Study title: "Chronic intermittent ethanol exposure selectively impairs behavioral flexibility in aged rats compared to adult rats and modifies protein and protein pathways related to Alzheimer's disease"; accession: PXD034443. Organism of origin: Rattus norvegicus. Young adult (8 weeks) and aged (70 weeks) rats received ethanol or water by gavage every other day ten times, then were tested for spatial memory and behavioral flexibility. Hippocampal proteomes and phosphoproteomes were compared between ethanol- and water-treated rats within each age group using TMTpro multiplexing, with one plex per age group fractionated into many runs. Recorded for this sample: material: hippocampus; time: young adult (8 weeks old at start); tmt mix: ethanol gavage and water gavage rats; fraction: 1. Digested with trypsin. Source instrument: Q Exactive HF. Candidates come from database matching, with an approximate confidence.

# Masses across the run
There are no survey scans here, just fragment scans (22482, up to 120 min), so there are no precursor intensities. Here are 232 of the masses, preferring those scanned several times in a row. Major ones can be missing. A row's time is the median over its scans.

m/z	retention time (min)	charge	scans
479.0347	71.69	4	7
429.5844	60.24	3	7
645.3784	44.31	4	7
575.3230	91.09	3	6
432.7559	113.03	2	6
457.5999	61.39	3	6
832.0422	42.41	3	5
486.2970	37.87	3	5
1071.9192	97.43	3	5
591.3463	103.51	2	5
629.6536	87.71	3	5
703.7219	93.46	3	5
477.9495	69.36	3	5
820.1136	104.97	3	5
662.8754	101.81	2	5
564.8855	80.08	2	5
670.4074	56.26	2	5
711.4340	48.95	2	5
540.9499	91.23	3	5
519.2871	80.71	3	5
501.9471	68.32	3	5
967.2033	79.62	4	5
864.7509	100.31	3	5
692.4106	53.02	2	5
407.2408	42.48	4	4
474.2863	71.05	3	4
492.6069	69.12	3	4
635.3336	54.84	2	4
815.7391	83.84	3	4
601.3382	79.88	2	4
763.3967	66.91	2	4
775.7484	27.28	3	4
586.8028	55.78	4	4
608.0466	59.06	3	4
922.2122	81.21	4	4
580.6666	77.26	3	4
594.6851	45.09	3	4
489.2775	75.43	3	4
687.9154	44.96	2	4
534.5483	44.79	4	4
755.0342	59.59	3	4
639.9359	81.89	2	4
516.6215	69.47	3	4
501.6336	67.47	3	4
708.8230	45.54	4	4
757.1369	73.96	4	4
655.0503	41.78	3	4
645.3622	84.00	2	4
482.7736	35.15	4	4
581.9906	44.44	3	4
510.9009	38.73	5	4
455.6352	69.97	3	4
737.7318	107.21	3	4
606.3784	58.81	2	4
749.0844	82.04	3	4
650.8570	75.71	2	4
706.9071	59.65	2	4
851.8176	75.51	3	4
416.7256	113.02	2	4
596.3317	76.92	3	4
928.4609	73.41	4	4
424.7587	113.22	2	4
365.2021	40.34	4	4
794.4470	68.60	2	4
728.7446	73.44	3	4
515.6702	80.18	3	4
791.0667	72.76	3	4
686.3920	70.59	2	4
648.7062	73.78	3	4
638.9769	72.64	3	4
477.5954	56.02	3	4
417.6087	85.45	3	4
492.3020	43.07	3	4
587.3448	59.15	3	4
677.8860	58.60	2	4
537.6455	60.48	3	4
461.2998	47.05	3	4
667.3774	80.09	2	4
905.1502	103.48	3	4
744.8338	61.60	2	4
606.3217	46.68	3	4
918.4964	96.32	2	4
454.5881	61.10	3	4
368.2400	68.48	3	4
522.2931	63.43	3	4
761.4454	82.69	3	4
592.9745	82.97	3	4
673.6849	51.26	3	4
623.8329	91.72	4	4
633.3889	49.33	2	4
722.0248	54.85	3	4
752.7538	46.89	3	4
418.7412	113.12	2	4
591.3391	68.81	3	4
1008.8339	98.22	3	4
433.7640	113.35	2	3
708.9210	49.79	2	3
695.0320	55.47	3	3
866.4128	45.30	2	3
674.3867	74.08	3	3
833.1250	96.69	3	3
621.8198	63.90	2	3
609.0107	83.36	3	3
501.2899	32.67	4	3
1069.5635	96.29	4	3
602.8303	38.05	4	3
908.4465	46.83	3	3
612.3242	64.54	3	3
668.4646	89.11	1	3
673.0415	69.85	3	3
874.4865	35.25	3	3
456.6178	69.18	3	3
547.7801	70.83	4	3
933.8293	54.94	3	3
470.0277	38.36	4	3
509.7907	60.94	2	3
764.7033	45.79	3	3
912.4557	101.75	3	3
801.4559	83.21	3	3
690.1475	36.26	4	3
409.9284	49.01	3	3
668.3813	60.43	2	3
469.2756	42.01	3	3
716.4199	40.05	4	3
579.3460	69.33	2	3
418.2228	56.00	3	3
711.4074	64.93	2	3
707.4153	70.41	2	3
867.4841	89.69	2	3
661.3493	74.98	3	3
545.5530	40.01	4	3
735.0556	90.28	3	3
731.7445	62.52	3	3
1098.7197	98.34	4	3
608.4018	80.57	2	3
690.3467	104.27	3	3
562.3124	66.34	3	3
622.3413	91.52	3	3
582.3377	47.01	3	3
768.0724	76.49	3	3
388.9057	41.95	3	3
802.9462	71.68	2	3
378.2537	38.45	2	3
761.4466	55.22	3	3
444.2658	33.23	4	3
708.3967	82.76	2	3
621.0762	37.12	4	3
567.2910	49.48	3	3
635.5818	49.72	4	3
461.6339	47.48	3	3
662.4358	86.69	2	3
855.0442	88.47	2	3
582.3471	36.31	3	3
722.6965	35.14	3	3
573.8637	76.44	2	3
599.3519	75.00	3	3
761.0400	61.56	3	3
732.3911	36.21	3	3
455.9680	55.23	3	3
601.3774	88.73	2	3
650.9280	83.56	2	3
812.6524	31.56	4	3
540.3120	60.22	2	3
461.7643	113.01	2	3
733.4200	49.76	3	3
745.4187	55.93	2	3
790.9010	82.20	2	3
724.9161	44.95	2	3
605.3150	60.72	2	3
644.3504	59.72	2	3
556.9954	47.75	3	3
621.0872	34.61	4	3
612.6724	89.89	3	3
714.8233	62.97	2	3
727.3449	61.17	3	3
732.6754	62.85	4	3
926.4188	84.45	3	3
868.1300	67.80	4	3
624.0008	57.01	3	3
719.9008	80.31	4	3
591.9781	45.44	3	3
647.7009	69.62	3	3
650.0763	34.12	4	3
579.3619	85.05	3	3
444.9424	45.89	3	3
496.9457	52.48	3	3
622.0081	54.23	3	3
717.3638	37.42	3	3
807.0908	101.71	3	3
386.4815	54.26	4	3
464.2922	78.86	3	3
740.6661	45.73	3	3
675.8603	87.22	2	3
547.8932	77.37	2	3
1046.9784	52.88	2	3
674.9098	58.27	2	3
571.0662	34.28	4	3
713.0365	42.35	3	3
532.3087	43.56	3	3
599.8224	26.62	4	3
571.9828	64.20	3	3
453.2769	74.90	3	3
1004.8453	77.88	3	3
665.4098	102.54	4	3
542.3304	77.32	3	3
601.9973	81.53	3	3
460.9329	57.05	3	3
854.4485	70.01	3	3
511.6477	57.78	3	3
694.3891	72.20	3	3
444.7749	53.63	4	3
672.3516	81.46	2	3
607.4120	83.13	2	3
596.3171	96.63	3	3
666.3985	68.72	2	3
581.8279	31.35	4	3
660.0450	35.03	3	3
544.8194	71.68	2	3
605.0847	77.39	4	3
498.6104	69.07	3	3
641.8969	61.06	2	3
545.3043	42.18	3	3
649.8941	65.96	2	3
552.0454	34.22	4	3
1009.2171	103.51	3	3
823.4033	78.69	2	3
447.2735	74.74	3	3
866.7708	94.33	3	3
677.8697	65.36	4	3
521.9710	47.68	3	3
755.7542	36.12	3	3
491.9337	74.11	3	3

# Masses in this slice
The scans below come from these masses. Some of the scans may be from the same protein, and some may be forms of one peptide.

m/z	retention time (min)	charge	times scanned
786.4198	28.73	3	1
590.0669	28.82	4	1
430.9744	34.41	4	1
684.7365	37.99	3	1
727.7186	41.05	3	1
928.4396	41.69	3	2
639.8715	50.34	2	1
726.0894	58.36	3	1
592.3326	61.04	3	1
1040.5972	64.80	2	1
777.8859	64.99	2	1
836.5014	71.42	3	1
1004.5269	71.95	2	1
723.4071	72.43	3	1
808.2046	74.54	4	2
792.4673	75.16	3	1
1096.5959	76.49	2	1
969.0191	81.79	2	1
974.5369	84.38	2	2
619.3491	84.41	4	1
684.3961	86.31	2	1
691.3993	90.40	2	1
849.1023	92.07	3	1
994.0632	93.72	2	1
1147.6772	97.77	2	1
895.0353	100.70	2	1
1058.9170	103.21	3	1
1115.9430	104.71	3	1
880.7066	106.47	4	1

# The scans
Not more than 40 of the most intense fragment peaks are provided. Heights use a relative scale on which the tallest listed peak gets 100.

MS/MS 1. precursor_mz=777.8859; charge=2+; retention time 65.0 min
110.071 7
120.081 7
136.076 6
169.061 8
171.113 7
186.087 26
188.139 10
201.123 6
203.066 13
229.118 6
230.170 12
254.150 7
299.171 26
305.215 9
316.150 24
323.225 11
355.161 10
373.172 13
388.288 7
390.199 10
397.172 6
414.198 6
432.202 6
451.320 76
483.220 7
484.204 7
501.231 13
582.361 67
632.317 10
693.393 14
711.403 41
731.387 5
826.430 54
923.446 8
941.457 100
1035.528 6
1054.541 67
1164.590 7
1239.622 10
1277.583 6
Leading candidate: SDLGQLDDEMK(+304.21)
Assignment confidence: almost certain
Interpreted peaks: y1+ 451.320, y2+ 582.361, y3+ 711.403, y4+ 826.430, y5+ 941.457, y6+ 1054.541, y8+ 1239.622, b2+ 203.066, b3+ 316.150, b4+ 373.172, b5+ 501.231, y3-H2O+ 693.393, y5-H2O+ 923.446, y7-H2O+ 1164.590, b4-H2O+ 355.161, b5-H2O+ 483.220, b5-NH3+ 484.204, int. LG 171.113, int. GQ 186.087, int. DL-CO 201.123, int. DL 229.118, int. LGQ 299.171, int. DLGQ 414.198, intact tag 305.215

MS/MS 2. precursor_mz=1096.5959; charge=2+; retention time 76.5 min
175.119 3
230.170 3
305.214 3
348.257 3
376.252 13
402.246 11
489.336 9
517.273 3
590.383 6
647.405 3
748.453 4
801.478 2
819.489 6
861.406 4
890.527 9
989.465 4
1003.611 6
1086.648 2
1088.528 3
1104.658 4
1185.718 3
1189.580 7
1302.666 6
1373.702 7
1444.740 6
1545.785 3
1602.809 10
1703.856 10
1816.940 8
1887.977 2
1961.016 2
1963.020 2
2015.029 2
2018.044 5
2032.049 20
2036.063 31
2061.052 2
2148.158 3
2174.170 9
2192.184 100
Leading candidate: (+304.21)-ALTGTAALTVQSQEDNLR
Assignment confidence: almost certain
Interpreted peaks: y1+ 175.119, y3+ 402.246, y4+ 517.273, y7+ 861.406, y8+ 989.465, y9+ 1088.528, y10+ 1189.580, y11+ 1302.666, y12+ 1373.702, y13+ 1444.740, y14+ 1545.785, y15+ 1602.809, y16+ 1703.856, y17+ 1816.940, b1+ 376.252, b2+ 489.336, b3+ 590.383, b4+ 647.405, b5+ 748.453, b6+ 819.489, b7+ 890.527, b8+ 1003.611, b9+ 1104.658, b6-H2O+ 801.478, b9-H2O+ 1086.648, b10-H2O+ 1185.718, b16-NH3+ 1887.977, a1+ 348.257, parent+ 2192.184, intact tag 305.214

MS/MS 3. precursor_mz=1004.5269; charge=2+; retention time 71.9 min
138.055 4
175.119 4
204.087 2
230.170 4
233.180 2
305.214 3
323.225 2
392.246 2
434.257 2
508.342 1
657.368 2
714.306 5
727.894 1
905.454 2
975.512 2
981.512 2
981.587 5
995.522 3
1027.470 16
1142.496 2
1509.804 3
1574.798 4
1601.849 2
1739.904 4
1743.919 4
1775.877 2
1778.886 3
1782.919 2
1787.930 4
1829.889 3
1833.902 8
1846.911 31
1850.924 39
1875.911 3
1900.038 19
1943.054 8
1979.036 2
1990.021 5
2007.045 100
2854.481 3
Leading candidate: (+304.21)-EK(+304.21)DAIEC(+57.02)FMTR
Assignment confidence: almost certain
Interpreted peaks: y1+ 175.119, y5+ 714.306, y8+ 1027.470, y9+ 1142.496, y10+ 1574.798, b1+ 434.257, b3+ 981.587, b7++ 727.894, b8+ 1601.849, parent-H2O++ 995.522, intact tag 305.214

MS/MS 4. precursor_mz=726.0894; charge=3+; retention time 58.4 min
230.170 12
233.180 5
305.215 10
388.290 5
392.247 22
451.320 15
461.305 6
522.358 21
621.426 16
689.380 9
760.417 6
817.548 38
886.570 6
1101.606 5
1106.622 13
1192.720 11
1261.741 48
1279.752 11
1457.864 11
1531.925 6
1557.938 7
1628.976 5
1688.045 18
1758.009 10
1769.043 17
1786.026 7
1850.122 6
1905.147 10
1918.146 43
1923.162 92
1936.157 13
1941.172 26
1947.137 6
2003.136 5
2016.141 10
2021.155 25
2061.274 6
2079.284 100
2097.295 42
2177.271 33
Leading candidate: (+304.21)-SPAEAK(+304.21)S(+79.97)PVVAK(+304.21)
Assignment confidence: almost certain
Interpreted peaks: y1+ 451.320, y2+ 522.358, y3+ 621.426, y5+ 817.548, b1+ 392.247, b4+ 689.380, b5+ 760.417, b6+ 1192.720, y6-H3PO4+ 886.570, b7-H3PO4+ 1261.741, b9-H3PO4+ 1457.864, a2+ 461.305, intact tag 305.215

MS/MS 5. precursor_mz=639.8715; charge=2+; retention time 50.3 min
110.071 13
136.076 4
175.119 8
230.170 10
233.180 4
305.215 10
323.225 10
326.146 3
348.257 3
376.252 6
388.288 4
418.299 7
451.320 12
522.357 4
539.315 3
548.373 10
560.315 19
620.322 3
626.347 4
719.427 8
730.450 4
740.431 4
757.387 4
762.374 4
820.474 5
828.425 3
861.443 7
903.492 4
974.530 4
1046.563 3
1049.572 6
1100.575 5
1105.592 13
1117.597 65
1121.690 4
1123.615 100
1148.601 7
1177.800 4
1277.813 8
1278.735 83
Leading candidate: (+304.21)-LVSDTVGQR
Assignment confidence: highly likely
Interpreted peaks: y1+ 175.119, y5+ 560.315, y7+ 762.374, y8+ 861.443, b1+ 418.299, b4+ 719.427, b5+ 820.474, parent+ 1278.735, intact tag 305.215

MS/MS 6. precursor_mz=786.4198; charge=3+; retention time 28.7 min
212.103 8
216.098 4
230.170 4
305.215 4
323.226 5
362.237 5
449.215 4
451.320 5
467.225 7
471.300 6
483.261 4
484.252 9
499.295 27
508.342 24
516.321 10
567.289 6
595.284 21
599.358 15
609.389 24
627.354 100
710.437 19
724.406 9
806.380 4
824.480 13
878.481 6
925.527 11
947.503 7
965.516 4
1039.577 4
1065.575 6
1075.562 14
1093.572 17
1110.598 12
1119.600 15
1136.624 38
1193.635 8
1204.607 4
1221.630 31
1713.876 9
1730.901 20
Leading candidate: (+304.21)-GHQPPGSQQPNTNTTGK(+304.21)
Assignment confidence: almost certain
Interpreted peaks: y1+ 451.320, y2+ 508.342, y3+ 609.389, y4+ 710.437, y5+ 824.480, y6+ 925.527, y7+ 1039.577, y8+ 1136.624, y14+ 1730.901, b1+ 362.237, b2+ 499.295, b3+ 627.354, b4+ 724.406, b6+ 878.481, b7+ 965.516, b7++ 483.261, b8+ 1093.572, b9+ 1221.630, y8-NH3+ 1119.600, y14-NH3+ 1713.876, b7-H2O+ 947.503, b8-H2O+ 1075.562, b9-NH3+ 1204.607, a2+ 471.300, a3+ 599.358, a8+ 1065.575, a9+ 1193.635, int. PN 212.103, int. SQ 216.098, int. PPGSQ 467.225, int. PPGSQQ 595.284, intact tag 305.215

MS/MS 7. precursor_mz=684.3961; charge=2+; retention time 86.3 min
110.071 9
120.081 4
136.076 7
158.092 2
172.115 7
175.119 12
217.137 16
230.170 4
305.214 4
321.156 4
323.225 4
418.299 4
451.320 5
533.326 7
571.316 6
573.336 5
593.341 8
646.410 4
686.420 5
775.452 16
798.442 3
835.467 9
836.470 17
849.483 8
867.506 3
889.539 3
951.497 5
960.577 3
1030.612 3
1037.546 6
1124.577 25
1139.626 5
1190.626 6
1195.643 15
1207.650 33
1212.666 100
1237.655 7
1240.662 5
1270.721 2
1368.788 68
Leading candidate: (+304.21)-LDIEIAAYR
Assignment confidence: almost certain
Interpreted peaks: y1+ 175.119, y5+ 593.341, y7+ 835.467, b1+ 418.299, b2+ 533.326, b3+ 646.410, b4+ 775.452, b7+ 1030.612, y1-NH3+ 158.092, y2-NH3+ 321.156, imm Y 136.076, intact tag 305.214

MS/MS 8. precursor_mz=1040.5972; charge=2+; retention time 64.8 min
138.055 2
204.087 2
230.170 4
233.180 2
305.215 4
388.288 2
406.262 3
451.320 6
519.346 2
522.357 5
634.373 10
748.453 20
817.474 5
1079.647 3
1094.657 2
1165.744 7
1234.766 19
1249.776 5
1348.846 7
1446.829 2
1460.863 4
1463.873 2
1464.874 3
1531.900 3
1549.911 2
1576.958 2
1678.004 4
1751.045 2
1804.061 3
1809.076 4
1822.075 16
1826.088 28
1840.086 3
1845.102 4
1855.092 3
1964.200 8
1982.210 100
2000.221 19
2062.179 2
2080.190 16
Leading candidate: (+304.21)-TLDVK(+304.21)S(+79.97)PEAK(+304.21)
Assignment confidence: almost certain
Interpreted peaks: y1+ 451.320, y2+ 522.357, y4+ 748.453, y7+ 1446.829, b1+ 406.262, b2+ 519.346, b3+ 634.373, b5+ 1165.744, y5-H3PO4+ 817.474, y6-H3PO4+ 1249.776, y7-H3PO4+ 1348.846, y8-H3PO4+ 1463.873, y9-H3PO4+ 1576.958, b6-H3PO4+ 1234.766, b8-H3PO4+ 1460.863, b9-H3PO4+ 1531.900, parent+ 2080.190, intact tag 305.215

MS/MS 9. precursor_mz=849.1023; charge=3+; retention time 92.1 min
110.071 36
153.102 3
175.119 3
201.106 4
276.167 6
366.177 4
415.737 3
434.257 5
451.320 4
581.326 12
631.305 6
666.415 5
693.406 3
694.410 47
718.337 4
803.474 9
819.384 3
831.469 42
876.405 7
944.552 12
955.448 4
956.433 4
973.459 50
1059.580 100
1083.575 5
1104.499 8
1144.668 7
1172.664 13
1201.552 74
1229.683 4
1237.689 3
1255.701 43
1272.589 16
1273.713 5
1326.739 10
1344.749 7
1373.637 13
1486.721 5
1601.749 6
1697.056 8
Leading candidate: (+304.21)-EFLHLDLTAPMPGTSPEETR
Assignment confidence: almost certain
Interpreted peaks: y1+ 175.119, y2+ 276.167, y5+ 631.305, y6+ 718.337, y7+ 819.384, y8+ 876.405, y9+ 973.459, y10+ 1104.499, y11+ 1201.552, y12+ 1272.589, y13+ 1373.637, y14+ 1486.721, y15+ 1601.749, b1+ 434.257, b2+ 581.326, b3+ 694.410, b4+ 831.469, b5+ 944.552, b6+ 1059.580, b7+ 1172.664, b8+ 1273.713, b9+ 1344.749, y9-H2O+ 955.448, y9-NH3+ 956.433, b8-H2O+ 1255.701, b9-H2O+ 1326.739, a3+ 666.415, a4+ 803.474, a7+ 1144.668, int. HLD 366.177, imm H 110.071

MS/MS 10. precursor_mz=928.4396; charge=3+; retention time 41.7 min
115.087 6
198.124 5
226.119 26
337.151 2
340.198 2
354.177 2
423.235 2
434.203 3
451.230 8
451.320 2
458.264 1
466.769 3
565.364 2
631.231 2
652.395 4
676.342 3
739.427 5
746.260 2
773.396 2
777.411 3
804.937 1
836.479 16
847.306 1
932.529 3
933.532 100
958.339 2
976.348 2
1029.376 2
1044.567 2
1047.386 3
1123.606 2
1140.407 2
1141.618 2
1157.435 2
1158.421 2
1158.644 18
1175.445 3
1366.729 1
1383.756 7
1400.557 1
Leading candidate: DGGGENTDTEAQPQPQPQPPSSNK(+304.21)
Assignment confidence: almost certain
Interpreted peaks: y1+ 451.320, y2+ 565.364, y3+ 652.395, y4+ 739.427, y5+ 836.479, y6+ 933.532, y8+ 1158.644, y10+ 1383.756, y12++ 804.937, b7+ 631.231, b8+ 746.260, b9+ 847.306, b10+ 976.348, b11+ 1047.386, b12+ 1175.445, b14+ 1400.557, y6-H2O++ 458.264, y7-NH3+ 1044.567, y8-NH3+ 1141.618, y10-NH3+ 1366.729, b10-H2O+ 958.339, b11-H2O+ 1029.376, b12-H2O+ 1157.435, b12-NH3+ 1158.421, int. QP-CO 198.124, int. QP 226.119, int. QPQ 354.177, int. QPQP 451.230, int. PQPQPQ 676.342

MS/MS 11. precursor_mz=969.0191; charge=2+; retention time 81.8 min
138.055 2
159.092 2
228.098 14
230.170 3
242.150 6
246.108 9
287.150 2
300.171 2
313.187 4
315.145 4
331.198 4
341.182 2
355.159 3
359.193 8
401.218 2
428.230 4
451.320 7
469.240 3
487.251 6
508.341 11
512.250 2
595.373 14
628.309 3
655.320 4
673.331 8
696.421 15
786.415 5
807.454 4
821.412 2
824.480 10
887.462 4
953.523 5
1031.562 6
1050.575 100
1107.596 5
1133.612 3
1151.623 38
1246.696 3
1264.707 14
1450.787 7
Leading candidate: SSALQWLTPEQTSGK(+304.21)
Assignment confidence: almost certain
Interpreted peaks: y1+ 451.320, y2+ 508.341, y3+ 595.373, y4+ 696.421, y5+ 824.480, y6+ 953.523, y7+ 1050.575, y8+ 1151.623, y9+ 1264.707, y10+ 1450.787, b3+ 246.108, b4+ 359.193, b5+ 487.251, b6+ 673.331, b7+ 786.415, b8+ 887.462, y5-NH3+ 807.454, y8-H2O+ 1133.612, y9-H2O+ 1246.696, b3-H2O+ 228.098, b4-H2O+ 341.182, b5-H2O+ 469.240, b6-H2O+ 655.320, a4+ 331.198, int. LQ 242.150, int. QW-CO 287.150, int. WL 300.171, int. ALQ 313.187, int. QW 315.145, int. PEQ 355.159, int. WLT 401.218, int. LQW 428.230, imm W 159.092

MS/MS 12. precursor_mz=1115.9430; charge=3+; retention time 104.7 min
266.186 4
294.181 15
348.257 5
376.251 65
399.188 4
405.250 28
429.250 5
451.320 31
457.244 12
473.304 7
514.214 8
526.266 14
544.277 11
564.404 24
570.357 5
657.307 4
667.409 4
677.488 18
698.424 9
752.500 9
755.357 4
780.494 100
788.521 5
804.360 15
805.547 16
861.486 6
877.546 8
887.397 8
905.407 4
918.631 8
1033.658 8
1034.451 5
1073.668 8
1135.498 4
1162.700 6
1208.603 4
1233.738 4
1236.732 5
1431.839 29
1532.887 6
Leading candidate: (+304.21)-APPPLPPVYSMETETPTAEDIQLLK(+304.21)
Assignment confidence: almost certain
Interpreted peaks: y1+ 451.320, y2+ 564.404, y3+ 677.488, y4+ 805.547, y5+ 918.631, y6+ 1033.658, y7+ 1162.700, y8+ 1233.738, y10+ 1431.839, y11+ 1532.887, b1+ 376.251, b2+ 473.304, b3+ 570.357, b4+ 667.409, b5+ 780.494, b6+ 877.546, b8+ 1073.668, b9+ 1236.732, y4-NH3+ 788.521, a1+ 348.257, a5+ 752.500, int. PPV 294.181, int. PTAE 399.188, int. PPPL 405.250, int. PPVY 457.244, int. PTAED 514.214, int. PPVYS 544.277

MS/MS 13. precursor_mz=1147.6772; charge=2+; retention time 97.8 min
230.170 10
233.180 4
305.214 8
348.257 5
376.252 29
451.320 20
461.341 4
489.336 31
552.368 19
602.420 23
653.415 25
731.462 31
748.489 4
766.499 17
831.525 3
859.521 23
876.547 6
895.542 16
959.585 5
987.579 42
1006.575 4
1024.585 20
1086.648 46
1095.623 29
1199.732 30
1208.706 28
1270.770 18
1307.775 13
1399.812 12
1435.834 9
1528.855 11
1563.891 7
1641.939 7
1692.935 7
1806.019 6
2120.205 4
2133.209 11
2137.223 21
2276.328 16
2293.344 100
Leading candidate: (+304.21)-AILEQQVLAEELTTK(+304.21)
Assignment confidence: almost certain
Interpreted peaks: y1+ 451.320, y2+ 552.368, y3+ 653.415, y4+ 766.499, y5+ 895.542, y6+ 1024.585, y7+ 1095.623, y8+ 1208.706, y9+ 1307.775, y10+ 1435.834, y11+ 1563.891, y12+ 1692.935, y13+ 1806.019, b1+ 376.252, b2+ 489.336, b3+ 602.420, b4+ 731.462, b5+ 859.521, b6+ 987.579, b7+ 1086.648, b8+ 1199.732, b9+ 1270.770, b10+ 1399.812, b11+ 1528.855, b12+ 1641.939, y4-H2O+ 748.489, y6-H2O+ 1006.575, a1+ 348.257, a2+ 461.341, a5+ 831.525, a6+ 959.585, intact tag 305.214

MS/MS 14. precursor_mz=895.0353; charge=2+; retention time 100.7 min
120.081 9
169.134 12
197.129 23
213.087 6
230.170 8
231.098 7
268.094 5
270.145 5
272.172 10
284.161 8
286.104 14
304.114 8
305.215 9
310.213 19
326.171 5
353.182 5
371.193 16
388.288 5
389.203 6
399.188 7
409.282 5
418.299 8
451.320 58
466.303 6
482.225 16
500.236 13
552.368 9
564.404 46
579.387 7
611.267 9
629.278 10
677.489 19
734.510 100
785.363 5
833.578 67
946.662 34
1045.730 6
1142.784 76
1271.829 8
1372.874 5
Leading candidate: ESSLTEPVIVGLLK(+304.21)
Assignment confidence: almost certain
Interpreted peaks: y1+ 451.320, y2+ 564.404, y3+ 677.489, y4+ 734.510, y5+ 833.578, y6+ 946.662, y7+ 1045.730, y8+ 1142.784, y9+ 1271.829, y10+ 1372.874, b3+ 304.114, b3-H2O+ 286.104, b4-H2O+ 399.188, b5-H2O+ 500.236, b6-H2O+ 629.278, int. PV-CO 169.134, int. PV 197.129, int. TE-H2O 213.087, int. TE 231.098, int. PVI 310.213, int. EPV 326.171, int. SSLT 389.203, int. PVIV 409.282, int. PVIVG 466.303, int. PVIVGL 579.387, intact tag 305.215

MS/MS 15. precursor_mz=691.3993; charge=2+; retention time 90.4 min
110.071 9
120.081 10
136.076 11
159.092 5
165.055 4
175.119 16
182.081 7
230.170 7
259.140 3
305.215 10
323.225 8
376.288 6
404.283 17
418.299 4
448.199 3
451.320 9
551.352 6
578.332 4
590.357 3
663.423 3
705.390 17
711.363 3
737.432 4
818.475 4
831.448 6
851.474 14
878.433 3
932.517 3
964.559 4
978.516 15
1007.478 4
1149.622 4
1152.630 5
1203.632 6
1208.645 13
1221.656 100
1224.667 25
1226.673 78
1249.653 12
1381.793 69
Leading candidate: (+304.21)-VFWNLAATR
Assignment confidence: almost certain
Interpreted peaks: y1+ 175.119, y7+ 831.448, y8+ 978.516, b1+ 404.283, b2+ 551.352, b3+ 737.432, b4+ 851.474, b5+ 964.559, y2-NH3+ 259.140, a1+ 376.288, parent+ 1381.793, imm F 120.081, imm W 159.092, intact tag 305.215

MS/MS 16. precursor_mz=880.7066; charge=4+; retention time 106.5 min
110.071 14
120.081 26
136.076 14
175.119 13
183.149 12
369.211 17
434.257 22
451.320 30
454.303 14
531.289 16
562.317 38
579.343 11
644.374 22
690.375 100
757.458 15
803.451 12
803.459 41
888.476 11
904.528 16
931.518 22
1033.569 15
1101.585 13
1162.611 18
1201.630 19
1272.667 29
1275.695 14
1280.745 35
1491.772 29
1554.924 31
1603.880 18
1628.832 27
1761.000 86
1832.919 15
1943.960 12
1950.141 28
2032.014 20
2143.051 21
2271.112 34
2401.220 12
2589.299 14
Leading candidate: (+304.21)-EQQLQSTLQQAQGFHSEIEEFLLELNR
Assignment confidence: almost certain
Interpreted peaks: y1+ 175.119, y4+ 531.289, y5+ 644.374, y6+ 757.458, y7+ 904.528, y8+ 1033.569, y9+ 1162.611, y10+ 1275.695, y12+ 1491.772, y13+ 1628.832, y15+ 1832.919, y17+ 2032.014, y20+ 2401.220, y22+ 2589.299, b1+ 434.257, b2+ 562.317, b3+ 690.375, b4+ 803.459, b5+ 931.518, y16-NH3+ 1943.960, y18-NH3+ 2143.051, y19-NH3+ 2271.112, b7-H2O+ 1101.585, imm H 110.071, imm F 120.081

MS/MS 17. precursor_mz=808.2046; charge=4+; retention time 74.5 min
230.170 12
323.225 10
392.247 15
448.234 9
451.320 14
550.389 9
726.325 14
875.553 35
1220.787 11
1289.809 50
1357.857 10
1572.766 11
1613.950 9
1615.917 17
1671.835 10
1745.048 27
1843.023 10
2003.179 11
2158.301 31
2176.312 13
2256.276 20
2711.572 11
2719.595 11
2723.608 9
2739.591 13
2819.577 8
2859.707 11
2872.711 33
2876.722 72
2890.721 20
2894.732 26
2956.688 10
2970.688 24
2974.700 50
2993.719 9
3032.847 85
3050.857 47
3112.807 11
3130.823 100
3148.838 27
Leading candidate: (+304.21)-SPVTVK(+304.21)S(+79.97)PAEAK(+304.21)S(+79.97)PVEVK(+304.21)
Assignment confidence: highly likely
Interpreted peaks: y1+ 451.320, y2+ 550.389, y5+ 875.553, y11+ 1843.023, b1+ 392.247, b6+ 1220.787, y11-H3PO4+ 1745.048, b7-H3PO4+ 1289.809

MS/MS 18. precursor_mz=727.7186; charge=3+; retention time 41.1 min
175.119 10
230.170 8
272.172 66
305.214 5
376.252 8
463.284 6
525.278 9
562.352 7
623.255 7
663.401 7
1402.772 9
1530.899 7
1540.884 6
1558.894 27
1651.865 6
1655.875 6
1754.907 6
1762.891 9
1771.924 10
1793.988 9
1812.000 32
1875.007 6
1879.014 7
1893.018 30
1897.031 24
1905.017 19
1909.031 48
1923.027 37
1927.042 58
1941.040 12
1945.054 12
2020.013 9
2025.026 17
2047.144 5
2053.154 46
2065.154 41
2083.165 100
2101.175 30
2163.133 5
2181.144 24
Leading candidate: (+304.21)-ASVTSTSTSK(+304.21)PSS(+79.97)PR
Assignment confidence: highly likely
Close rivals: (+304.21)-ASVTSTSTSK(+304.21)PS(+79.97)SPR, less likely
Same sequence; the site is what is uncertain.
Interpreted peaks for the first candidate: y1+ 175.119, y2+ 272.172, y5+ 623.255, b1+ 376.252, b2+ 463.284, b3+ 562.352, b4+ 663.401, b10+ 1558.894, y5-H3PO4+ 525.278, b10-H2O+ 1540.884, b13-H3PO4+ 1812.000, a10+ 1530.899, parent+ 2181.144, intact tag 305.214

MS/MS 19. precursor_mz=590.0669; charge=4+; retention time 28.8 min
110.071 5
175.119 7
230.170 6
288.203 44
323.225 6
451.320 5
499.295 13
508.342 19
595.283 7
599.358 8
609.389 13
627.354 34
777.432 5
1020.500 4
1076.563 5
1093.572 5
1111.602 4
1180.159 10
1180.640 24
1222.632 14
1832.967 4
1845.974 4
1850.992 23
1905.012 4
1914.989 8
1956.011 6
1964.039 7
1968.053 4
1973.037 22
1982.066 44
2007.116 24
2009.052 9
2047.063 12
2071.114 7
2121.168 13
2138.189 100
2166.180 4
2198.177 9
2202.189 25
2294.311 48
The same neutral mass as scan 6, in a different charge state and at about the same time. Shared peaks include scan 6's b2+, b3+, b8+, y1+, y2+ and y3+.
Leading candidate: (+304.21)-GHQPPGSQQPNTNTTGK(+304.21)
Assignment confidence: highly likely
Interpreted peaks: y1+ 451.320, y2+ 508.342, y3+ 609.389, b2+ 499.295, b3+ 627.354, b8+ 1093.572, a3+ 599.358, imm H 110.071

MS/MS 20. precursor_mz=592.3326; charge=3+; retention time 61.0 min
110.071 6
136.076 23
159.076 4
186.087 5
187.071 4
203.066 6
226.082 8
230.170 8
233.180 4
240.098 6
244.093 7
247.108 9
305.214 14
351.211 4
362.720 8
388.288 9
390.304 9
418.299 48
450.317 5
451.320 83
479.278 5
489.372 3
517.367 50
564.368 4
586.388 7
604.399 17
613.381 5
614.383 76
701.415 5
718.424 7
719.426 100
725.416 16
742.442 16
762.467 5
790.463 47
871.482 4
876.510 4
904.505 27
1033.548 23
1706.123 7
Leading candidate: (+304.21)-LVSDANEQYK(+304.21)
Assignment confidence: almost certain
Interpreted peaks: y1+ 451.320, y2+ 614.383, y3+ 742.442, y4+ 871.482, b1+ 418.299, b2+ 517.367, b3+ 604.399, b4+ 719.426, b5+ 790.463, b6+ 904.505, b7+ 1033.548, y3-NH3+ 725.416, b3-H2O+ 586.388, b4-H2O+ 701.415, a1+ 390.304, a2+ 489.372, a5+ 762.467, a6+ 876.510, int. DA-CO 159.076, int. AN 186.087, int. DA 187.071, int. SD 203.066, int. NE-H2O 226.082, int. NE 244.093, imm Y 136.076, intact tag 305.214

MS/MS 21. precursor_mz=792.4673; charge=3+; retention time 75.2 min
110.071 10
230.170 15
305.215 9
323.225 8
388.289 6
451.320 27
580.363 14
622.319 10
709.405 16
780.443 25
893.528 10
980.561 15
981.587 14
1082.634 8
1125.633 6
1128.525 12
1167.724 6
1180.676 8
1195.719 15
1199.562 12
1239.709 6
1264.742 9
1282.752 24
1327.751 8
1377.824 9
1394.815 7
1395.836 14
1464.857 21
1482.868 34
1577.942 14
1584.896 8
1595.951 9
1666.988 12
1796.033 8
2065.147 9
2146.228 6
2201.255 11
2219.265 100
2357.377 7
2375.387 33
Leading candidate: (+304.21)-EK(+304.21)DTLSLSLAEEK(+304.21)
Assignment confidence: almost certain
Interpreted peaks: y1+ 451.320, y2+ 580.363, y3+ 709.405, y4+ 780.443, y5+ 893.528, y6+ 980.561, y8+ 1180.676, y10+ 1394.815, b3+ 981.587, b4+ 1082.634, b5+ 1195.719, b6+ 1282.752, b7+ 1395.836, b8+ 1482.868, b9+ 1595.951, b10+ 1666.988, b11+ 1796.033, b6-H2O+ 1264.742, b7-H2O+ 1377.824, b8-H2O+ 1464.857, b9-H2O+ 1577.942, a5+ 1167.724, parent+ 2375.387, intact tag 305.215

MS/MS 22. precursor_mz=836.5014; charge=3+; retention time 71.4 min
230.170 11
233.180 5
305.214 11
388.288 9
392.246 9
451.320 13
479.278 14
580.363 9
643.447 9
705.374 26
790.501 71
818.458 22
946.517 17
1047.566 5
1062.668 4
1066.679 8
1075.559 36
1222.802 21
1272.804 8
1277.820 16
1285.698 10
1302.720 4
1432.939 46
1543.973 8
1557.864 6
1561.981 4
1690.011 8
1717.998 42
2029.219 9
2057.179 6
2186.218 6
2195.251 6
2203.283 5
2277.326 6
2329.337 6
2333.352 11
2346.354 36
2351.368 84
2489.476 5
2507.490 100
Leading candidate: (+304.21)-SSPEIQEPIK(+304.21)PLEK(+304.21)
Assignment confidence: almost certain
Interpreted peaks: y1+ 451.320, y2+ 580.363, y4+ 790.501, y5+ 1222.802, y7+ 1432.939, y8+ 1561.981, y12+ 2029.219, b1+ 392.246, b2+ 479.278, b4+ 705.374, b5+ 818.458, b6+ 946.517, b7+ 1075.559, b9+ 1285.698, b10+ 1717.998, b13+ 2057.179, y8-H2O+ 1543.973, a7+ 1047.566, a10+ 1690.011, parent+ 2507.490, int. PIK(+304.21) 643.447, intact tag 305.214

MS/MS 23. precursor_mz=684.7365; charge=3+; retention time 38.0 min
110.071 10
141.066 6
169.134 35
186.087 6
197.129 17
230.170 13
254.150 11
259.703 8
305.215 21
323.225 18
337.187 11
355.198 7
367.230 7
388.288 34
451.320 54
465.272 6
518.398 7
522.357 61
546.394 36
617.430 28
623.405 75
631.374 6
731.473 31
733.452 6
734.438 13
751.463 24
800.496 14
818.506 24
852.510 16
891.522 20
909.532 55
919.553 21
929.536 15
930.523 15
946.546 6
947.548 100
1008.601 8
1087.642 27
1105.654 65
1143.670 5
Leading candidate: K(+304.21)LANSEPVGTQTAK(+304.21)
Assignment confidence: highly likely
Close rivals: (+304.21)-KLANSEPVGTQTAK(+304.21), less likely
Same sequence; the site is what is uncertain.
Interpreted peaks for the first candidate: y1+ 451.320, y2+ 522.357, y3+ 623.405, y4+ 751.463, y5+ 852.510, y6+ 909.532, y7+ 1008.601, y8+ 1105.654, b2+ 546.394, b3+ 617.430, b4+ 731.473, b5+ 818.506, b6+ 947.548, b8+ 1143.670, y4-H2O+ 733.452, y4-NH3+ 734.438, y4-H2O++ 367.230, y6-H2O+ 891.522, y8-H2O+ 1087.642, b5-H2O+ 800.496, b6-H2O+ 929.536, b6-NH3+ 930.523, b6-H2O++ 465.272, a2+ 518.398, a6+ 919.553, int. PV-CO 169.134, int. AN 186.087, int. PV 197.129, int. PVG 254.150, int. PVGT 355.198, intact tag 305.215

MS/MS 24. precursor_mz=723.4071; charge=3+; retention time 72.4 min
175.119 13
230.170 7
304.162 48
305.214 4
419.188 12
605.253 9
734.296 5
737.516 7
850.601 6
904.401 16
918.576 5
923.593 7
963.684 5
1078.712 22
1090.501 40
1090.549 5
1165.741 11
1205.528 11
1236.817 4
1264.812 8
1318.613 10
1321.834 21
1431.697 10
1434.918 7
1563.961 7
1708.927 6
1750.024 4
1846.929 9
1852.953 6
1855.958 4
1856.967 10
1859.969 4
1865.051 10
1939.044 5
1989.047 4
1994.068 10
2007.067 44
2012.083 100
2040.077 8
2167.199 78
Leading candidate: (+304.21)-K(+304.21)ILDSVGIEADDER
Assignment confidence: almost certain
Interpreted peaks: y1+ 175.119, y2+ 304.162, y3+ 419.188, y5+ 605.253, y6+ 734.296, y8+ 904.401, y10+ 1090.501, y11+ 1205.528, y12+ 1318.613, y13+ 1431.697, b1+ 737.516, b2+ 850.601, b3+ 963.684, b4+ 1078.712, b5+ 1165.741, b6+ 1264.812, b7+ 1321.834, b8+ 1434.918, b9+ 1563.961, b11+ 1750.024, b12+ 1865.051, a6+ 1236.817, intact tag 305.214

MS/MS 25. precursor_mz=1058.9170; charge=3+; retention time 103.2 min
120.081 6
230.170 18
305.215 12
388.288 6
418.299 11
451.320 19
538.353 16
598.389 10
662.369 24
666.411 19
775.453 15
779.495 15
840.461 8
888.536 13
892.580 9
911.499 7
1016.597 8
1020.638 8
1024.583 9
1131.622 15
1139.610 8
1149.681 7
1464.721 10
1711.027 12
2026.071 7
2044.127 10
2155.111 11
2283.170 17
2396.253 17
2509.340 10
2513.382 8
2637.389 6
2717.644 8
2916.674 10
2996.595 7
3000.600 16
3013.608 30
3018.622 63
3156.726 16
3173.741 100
Leading candidate: (+304.21)-LEDLLQDSMDEK(+304.21)EQLIQSK(+304.21)
Assignment confidence: almost certain
Interpreted peaks: y1+ 451.320, y2+ 538.353, y3+ 666.411, y4+ 779.495, y5+ 892.580, y6+ 1020.638, y7+ 1149.681, y9+ 1711.027, y12+ 2044.127, y16+ 2513.382, b1+ 418.299, b3+ 662.369, b4+ 775.453, b5+ 888.536, b6+ 1016.597, b7+ 1131.622, b10+ 1464.721, b12+ 2026.071, b13+ 2155.111, b14+ 2283.170, b15+ 2396.253, b16+ 2509.340, b17+ 2637.389, intact tag 305.215

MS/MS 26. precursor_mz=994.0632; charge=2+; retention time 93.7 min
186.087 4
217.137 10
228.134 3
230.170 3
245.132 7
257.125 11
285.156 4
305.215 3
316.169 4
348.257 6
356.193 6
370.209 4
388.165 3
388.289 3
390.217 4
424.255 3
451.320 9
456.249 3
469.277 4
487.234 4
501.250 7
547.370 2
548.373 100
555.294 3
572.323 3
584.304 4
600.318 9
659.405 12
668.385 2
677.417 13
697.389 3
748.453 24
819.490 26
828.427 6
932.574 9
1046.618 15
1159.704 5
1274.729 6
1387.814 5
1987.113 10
Leading candidate: MIAGQVLDINLAAEPK(+304.21)
Assignment confidence: almost certain
Interpreted peaks: y1+ 451.320, y2+ 548.373, y3+ 677.417, y4+ 748.453, y5+ 819.490, y6+ 932.574, y7+ 1046.618, y8+ 1159.704, y9+ 1274.729, y10+ 1387.814, b2+ 245.132, b3+ 316.169, b5+ 501.250, b6+ 600.318, b8+ 828.427, y3-H2O+ 659.405, a2+ 217.137, a6+ 572.323, parent+ 1987.113, int. GQ 186.087, int. QV 228.134, int. AGQ 257.125, int. GQV 285.156, int. AGQV 356.193, int. IAGQ 370.209, int. QVLD 456.249, intact tag 305.215

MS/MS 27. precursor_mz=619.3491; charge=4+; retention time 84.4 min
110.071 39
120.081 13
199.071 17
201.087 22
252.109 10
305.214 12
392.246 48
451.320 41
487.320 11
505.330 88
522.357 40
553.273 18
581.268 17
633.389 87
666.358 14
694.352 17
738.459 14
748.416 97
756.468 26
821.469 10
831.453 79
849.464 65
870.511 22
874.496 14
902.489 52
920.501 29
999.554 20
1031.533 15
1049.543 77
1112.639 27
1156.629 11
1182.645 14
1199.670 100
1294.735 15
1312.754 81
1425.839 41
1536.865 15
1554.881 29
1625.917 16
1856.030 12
Leading candidate: (+304.21)-SLQDTAELLSLENHPAK(+304.21)
Assignment confidence: almost certain
Interpreted peaks: y1+ 451.320, y2+ 522.357, y4+ 756.468, y5+ 870.511, y6+ 999.554, y7+ 1112.639, y8+ 1199.670, y9+ 1312.754, y10+ 1425.839, y11+ 1554.881, y12+ 1625.917, b1+ 392.246, b2+ 505.330, b3+ 633.389, b4+ 748.416, b5+ 849.464, b6+ 920.501, b7+ 1049.543, y4-H2O+ 738.459, y8-NH3+ 1182.645, y9-H2O+ 1294.735, y11-H2O+ 1536.865, b2-H2O+ 487.320, b5-H2O+ 831.453, b6-H2O+ 902.489, b7-H2O+ 1031.533, a5+ 821.469, int. AE 201.087, int. NH 252.109, imm H 110.071, intact tag 305.214

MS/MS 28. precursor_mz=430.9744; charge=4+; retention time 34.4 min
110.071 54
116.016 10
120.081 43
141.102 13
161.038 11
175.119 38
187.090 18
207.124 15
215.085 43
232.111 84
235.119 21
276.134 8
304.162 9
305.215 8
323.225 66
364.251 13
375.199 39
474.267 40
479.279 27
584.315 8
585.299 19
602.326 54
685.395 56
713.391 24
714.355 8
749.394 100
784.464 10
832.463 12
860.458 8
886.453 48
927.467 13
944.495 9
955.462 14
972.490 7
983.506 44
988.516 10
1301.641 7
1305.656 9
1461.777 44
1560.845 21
Leading candidate: (+304.21)-C(+57.02)VSSPHFQVAER
Assignment confidence: almost certain
Interpreted peaks: y1+ 175.119, y2+ 304.162, y3+ 375.199, y4+ 474.267, y5+ 602.326, y6+ 749.394, y7+ 886.453, y8+ 983.506, b6+ 972.490, y5-H2O+ 584.315, y5-NH3+ 585.299, a6+ 944.495, int. PH-CO 207.124, int. PH 235.119, int. FQ 276.134, imm H 110.071, imm F 120.081, intact tag 305.215

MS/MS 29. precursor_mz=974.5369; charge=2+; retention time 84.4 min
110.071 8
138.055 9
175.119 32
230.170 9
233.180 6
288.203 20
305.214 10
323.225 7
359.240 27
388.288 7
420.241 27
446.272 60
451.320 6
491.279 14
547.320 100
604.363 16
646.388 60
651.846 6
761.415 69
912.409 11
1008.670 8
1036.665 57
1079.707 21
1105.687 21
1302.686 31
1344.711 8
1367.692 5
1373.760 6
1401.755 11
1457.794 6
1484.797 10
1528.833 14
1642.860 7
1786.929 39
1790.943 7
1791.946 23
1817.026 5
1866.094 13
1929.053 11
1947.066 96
Leading candidate: (+304.21)-DALK(+304.21)C(+47.98)DVTSALR
Assignment confidence: highly likely
Interpreted peaks: y1+ 175.119, y2+ 288.203, y3+ 359.240, y4+ 446.272, y5+ 547.320, y6+ 646.388, y7+ 761.415, y8+ 912.409, y9+ 1344.711, y10+ 1457.794, y11+ 1528.833, b1+ 420.241, b2+ 491.279, b3+ 604.363, b4+ 1036.665, b6+ 1302.686, b6++ 651.846, b7+ 1401.755, b8-H2O+ 1484.797, b10-H2O+ 1642.860, a4+ 1008.670, a7+ 1373.760, intact tag 305.214

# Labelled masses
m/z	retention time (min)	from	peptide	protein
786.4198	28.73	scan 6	(+304.21)-GHQPPGSQQPNTNTTGK(+304.21)	Usp31
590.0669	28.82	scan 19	(+304.21)-GHQPPGSQQPNTNTTGK(+304.21)	Usp31
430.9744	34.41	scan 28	(+304.21)-C(+57.02)VSSPHFQVAER	Ppp2r5d
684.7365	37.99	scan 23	K(+304.21)LANSEPVGTQTAK(+304.21) (site uncertain)	Macf1
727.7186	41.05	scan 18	(+304.21)-ASVTSTSTSK(+304.21)PSS(+79.97)PR (site uncertain)	Usp31
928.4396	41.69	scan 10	DGGGENTDTEAQPQPQPQPPSSNK(+304.21)	Ppp2r5d
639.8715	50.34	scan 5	(+304.21)-LVSDTVGQR	Macf1
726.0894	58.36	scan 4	(+304.21)-SPAEAK(+304.21)S(+79.97)PVVAK(+304.21)	Nefh
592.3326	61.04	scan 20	(+304.21)-LVSDANEQYK(+304.21)	Macf1
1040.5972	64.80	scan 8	(+304.21)-TLDVK(+304.21)S(+79.97)PEAK(+304.21)	Nefh
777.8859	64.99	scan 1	SDLGQLDDEMK(+304.21)	Macf1
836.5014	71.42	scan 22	(+304.21)-SSPEIQEPIK(+304.21)PLEK(+304.21)	Relch
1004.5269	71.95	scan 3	(+304.21)-EK(+304.21)DAIEC(+57.02)FMTR	Abhd17b
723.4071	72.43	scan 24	(+304.21)-K(+304.21)ILDSVGIEADDER	Rplp2
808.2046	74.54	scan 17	(+304.21)-SPVTVK(+304.21)S(+79.97)PAEAK(+304.21)S(+79.97)PVEVK(+304.21)	Nefh
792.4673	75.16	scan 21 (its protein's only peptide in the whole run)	(+304.21)-EK(+304.21)DTLSLSLAEEK(+304.21)	Crocc2 (rests on one peptide)
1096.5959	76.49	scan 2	(+304.21)-ALTGTAALTVQSQEDNLR	Lta4h
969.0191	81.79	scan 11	SSALQWLTPEQTSGK(+304.21)	Lta4h
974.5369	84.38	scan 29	(+304.21)-DALK(+304.21)C(+47.98)DVTSALR	Nefh
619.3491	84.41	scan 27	(+304.21)-SLQDTAELLSLENHPAK(+304.21)	Macf1
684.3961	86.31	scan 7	(+304.21)-LDIEIAAYR	Nefh (or a close relative)
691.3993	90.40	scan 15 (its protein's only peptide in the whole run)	(+304.21)-VFWNLAATR	Cln8 (rests on one peptide)
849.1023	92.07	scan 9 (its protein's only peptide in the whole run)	(+304.21)-EFLHLDLTAPMPGTSPEETR	Plekhg5 (rests on one peptide)
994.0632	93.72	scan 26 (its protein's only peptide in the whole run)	MIAGQVLDINLAAEPK(+304.21)	Hnrnpc (rests on one peptide)
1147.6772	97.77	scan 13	(+304.21)-AILEQQVLAEELTTK(+304.21)	Macf1
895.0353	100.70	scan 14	ESSLTEPVIVGLLK(+304.21)	Ppp2r5d
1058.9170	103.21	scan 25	(+304.21)-LEDLLQDSMDEK(+304.21)EQLIQSK(+304.21)	Macf1
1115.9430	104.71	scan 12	(+304.21)-APPPLPPVYSMETETPTAEDIQLLK(+304.21)	Ppp2r5d
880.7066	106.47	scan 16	(+304.21)-EQQLQSTLQQAQGFHSEIEEFLLELNR	Macf1

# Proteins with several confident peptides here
- Scans 1, 5, 13, 16, 20, 23, 25 and 27: 8 peptides of Microtubule-actin cross-linking factor 1 (Macf1, D3ZHV2). These scans cover residues 738-754, 824-842, 1463-1477, 2669-2679, 3408-3421, 3686-3704 and 4366-4392 of its 5430 residues.
- Scans 2 and 11: 2 peptides of Leukotriene A-4 hydrolase (Lta4h, P30349). These scans cover residues 34-51 and 113-127 of its 611 residues.
- Scans 4, 7, 8, 17 and 29: 5 peptides of Neurofilament heavy polypeptide (Nefh, P16884). These scans cover residues 257-268, 391-399, 666-683, 702-713 and 822-831 of its 1072 residues. 1 of the peptides could also come from a close relative.
- Scans 6, 18 and 19: 2 peptides of ubiquitinyl hydrolase 1 (Usp31, D3ZU27). These scans cover residues 1163-1177 and 1271-1287 of its 1349 residues.
- Scans 10, 12, 14 and 28: 4 peptides of Serine/threonine-protein phosphatase 2A 56 kDa regulatory subunit (Ppp2r5d, A0A8I6A6K6). These scans cover residues 103-126, 423-436, 479-490 and 593-617 of its 671 residues.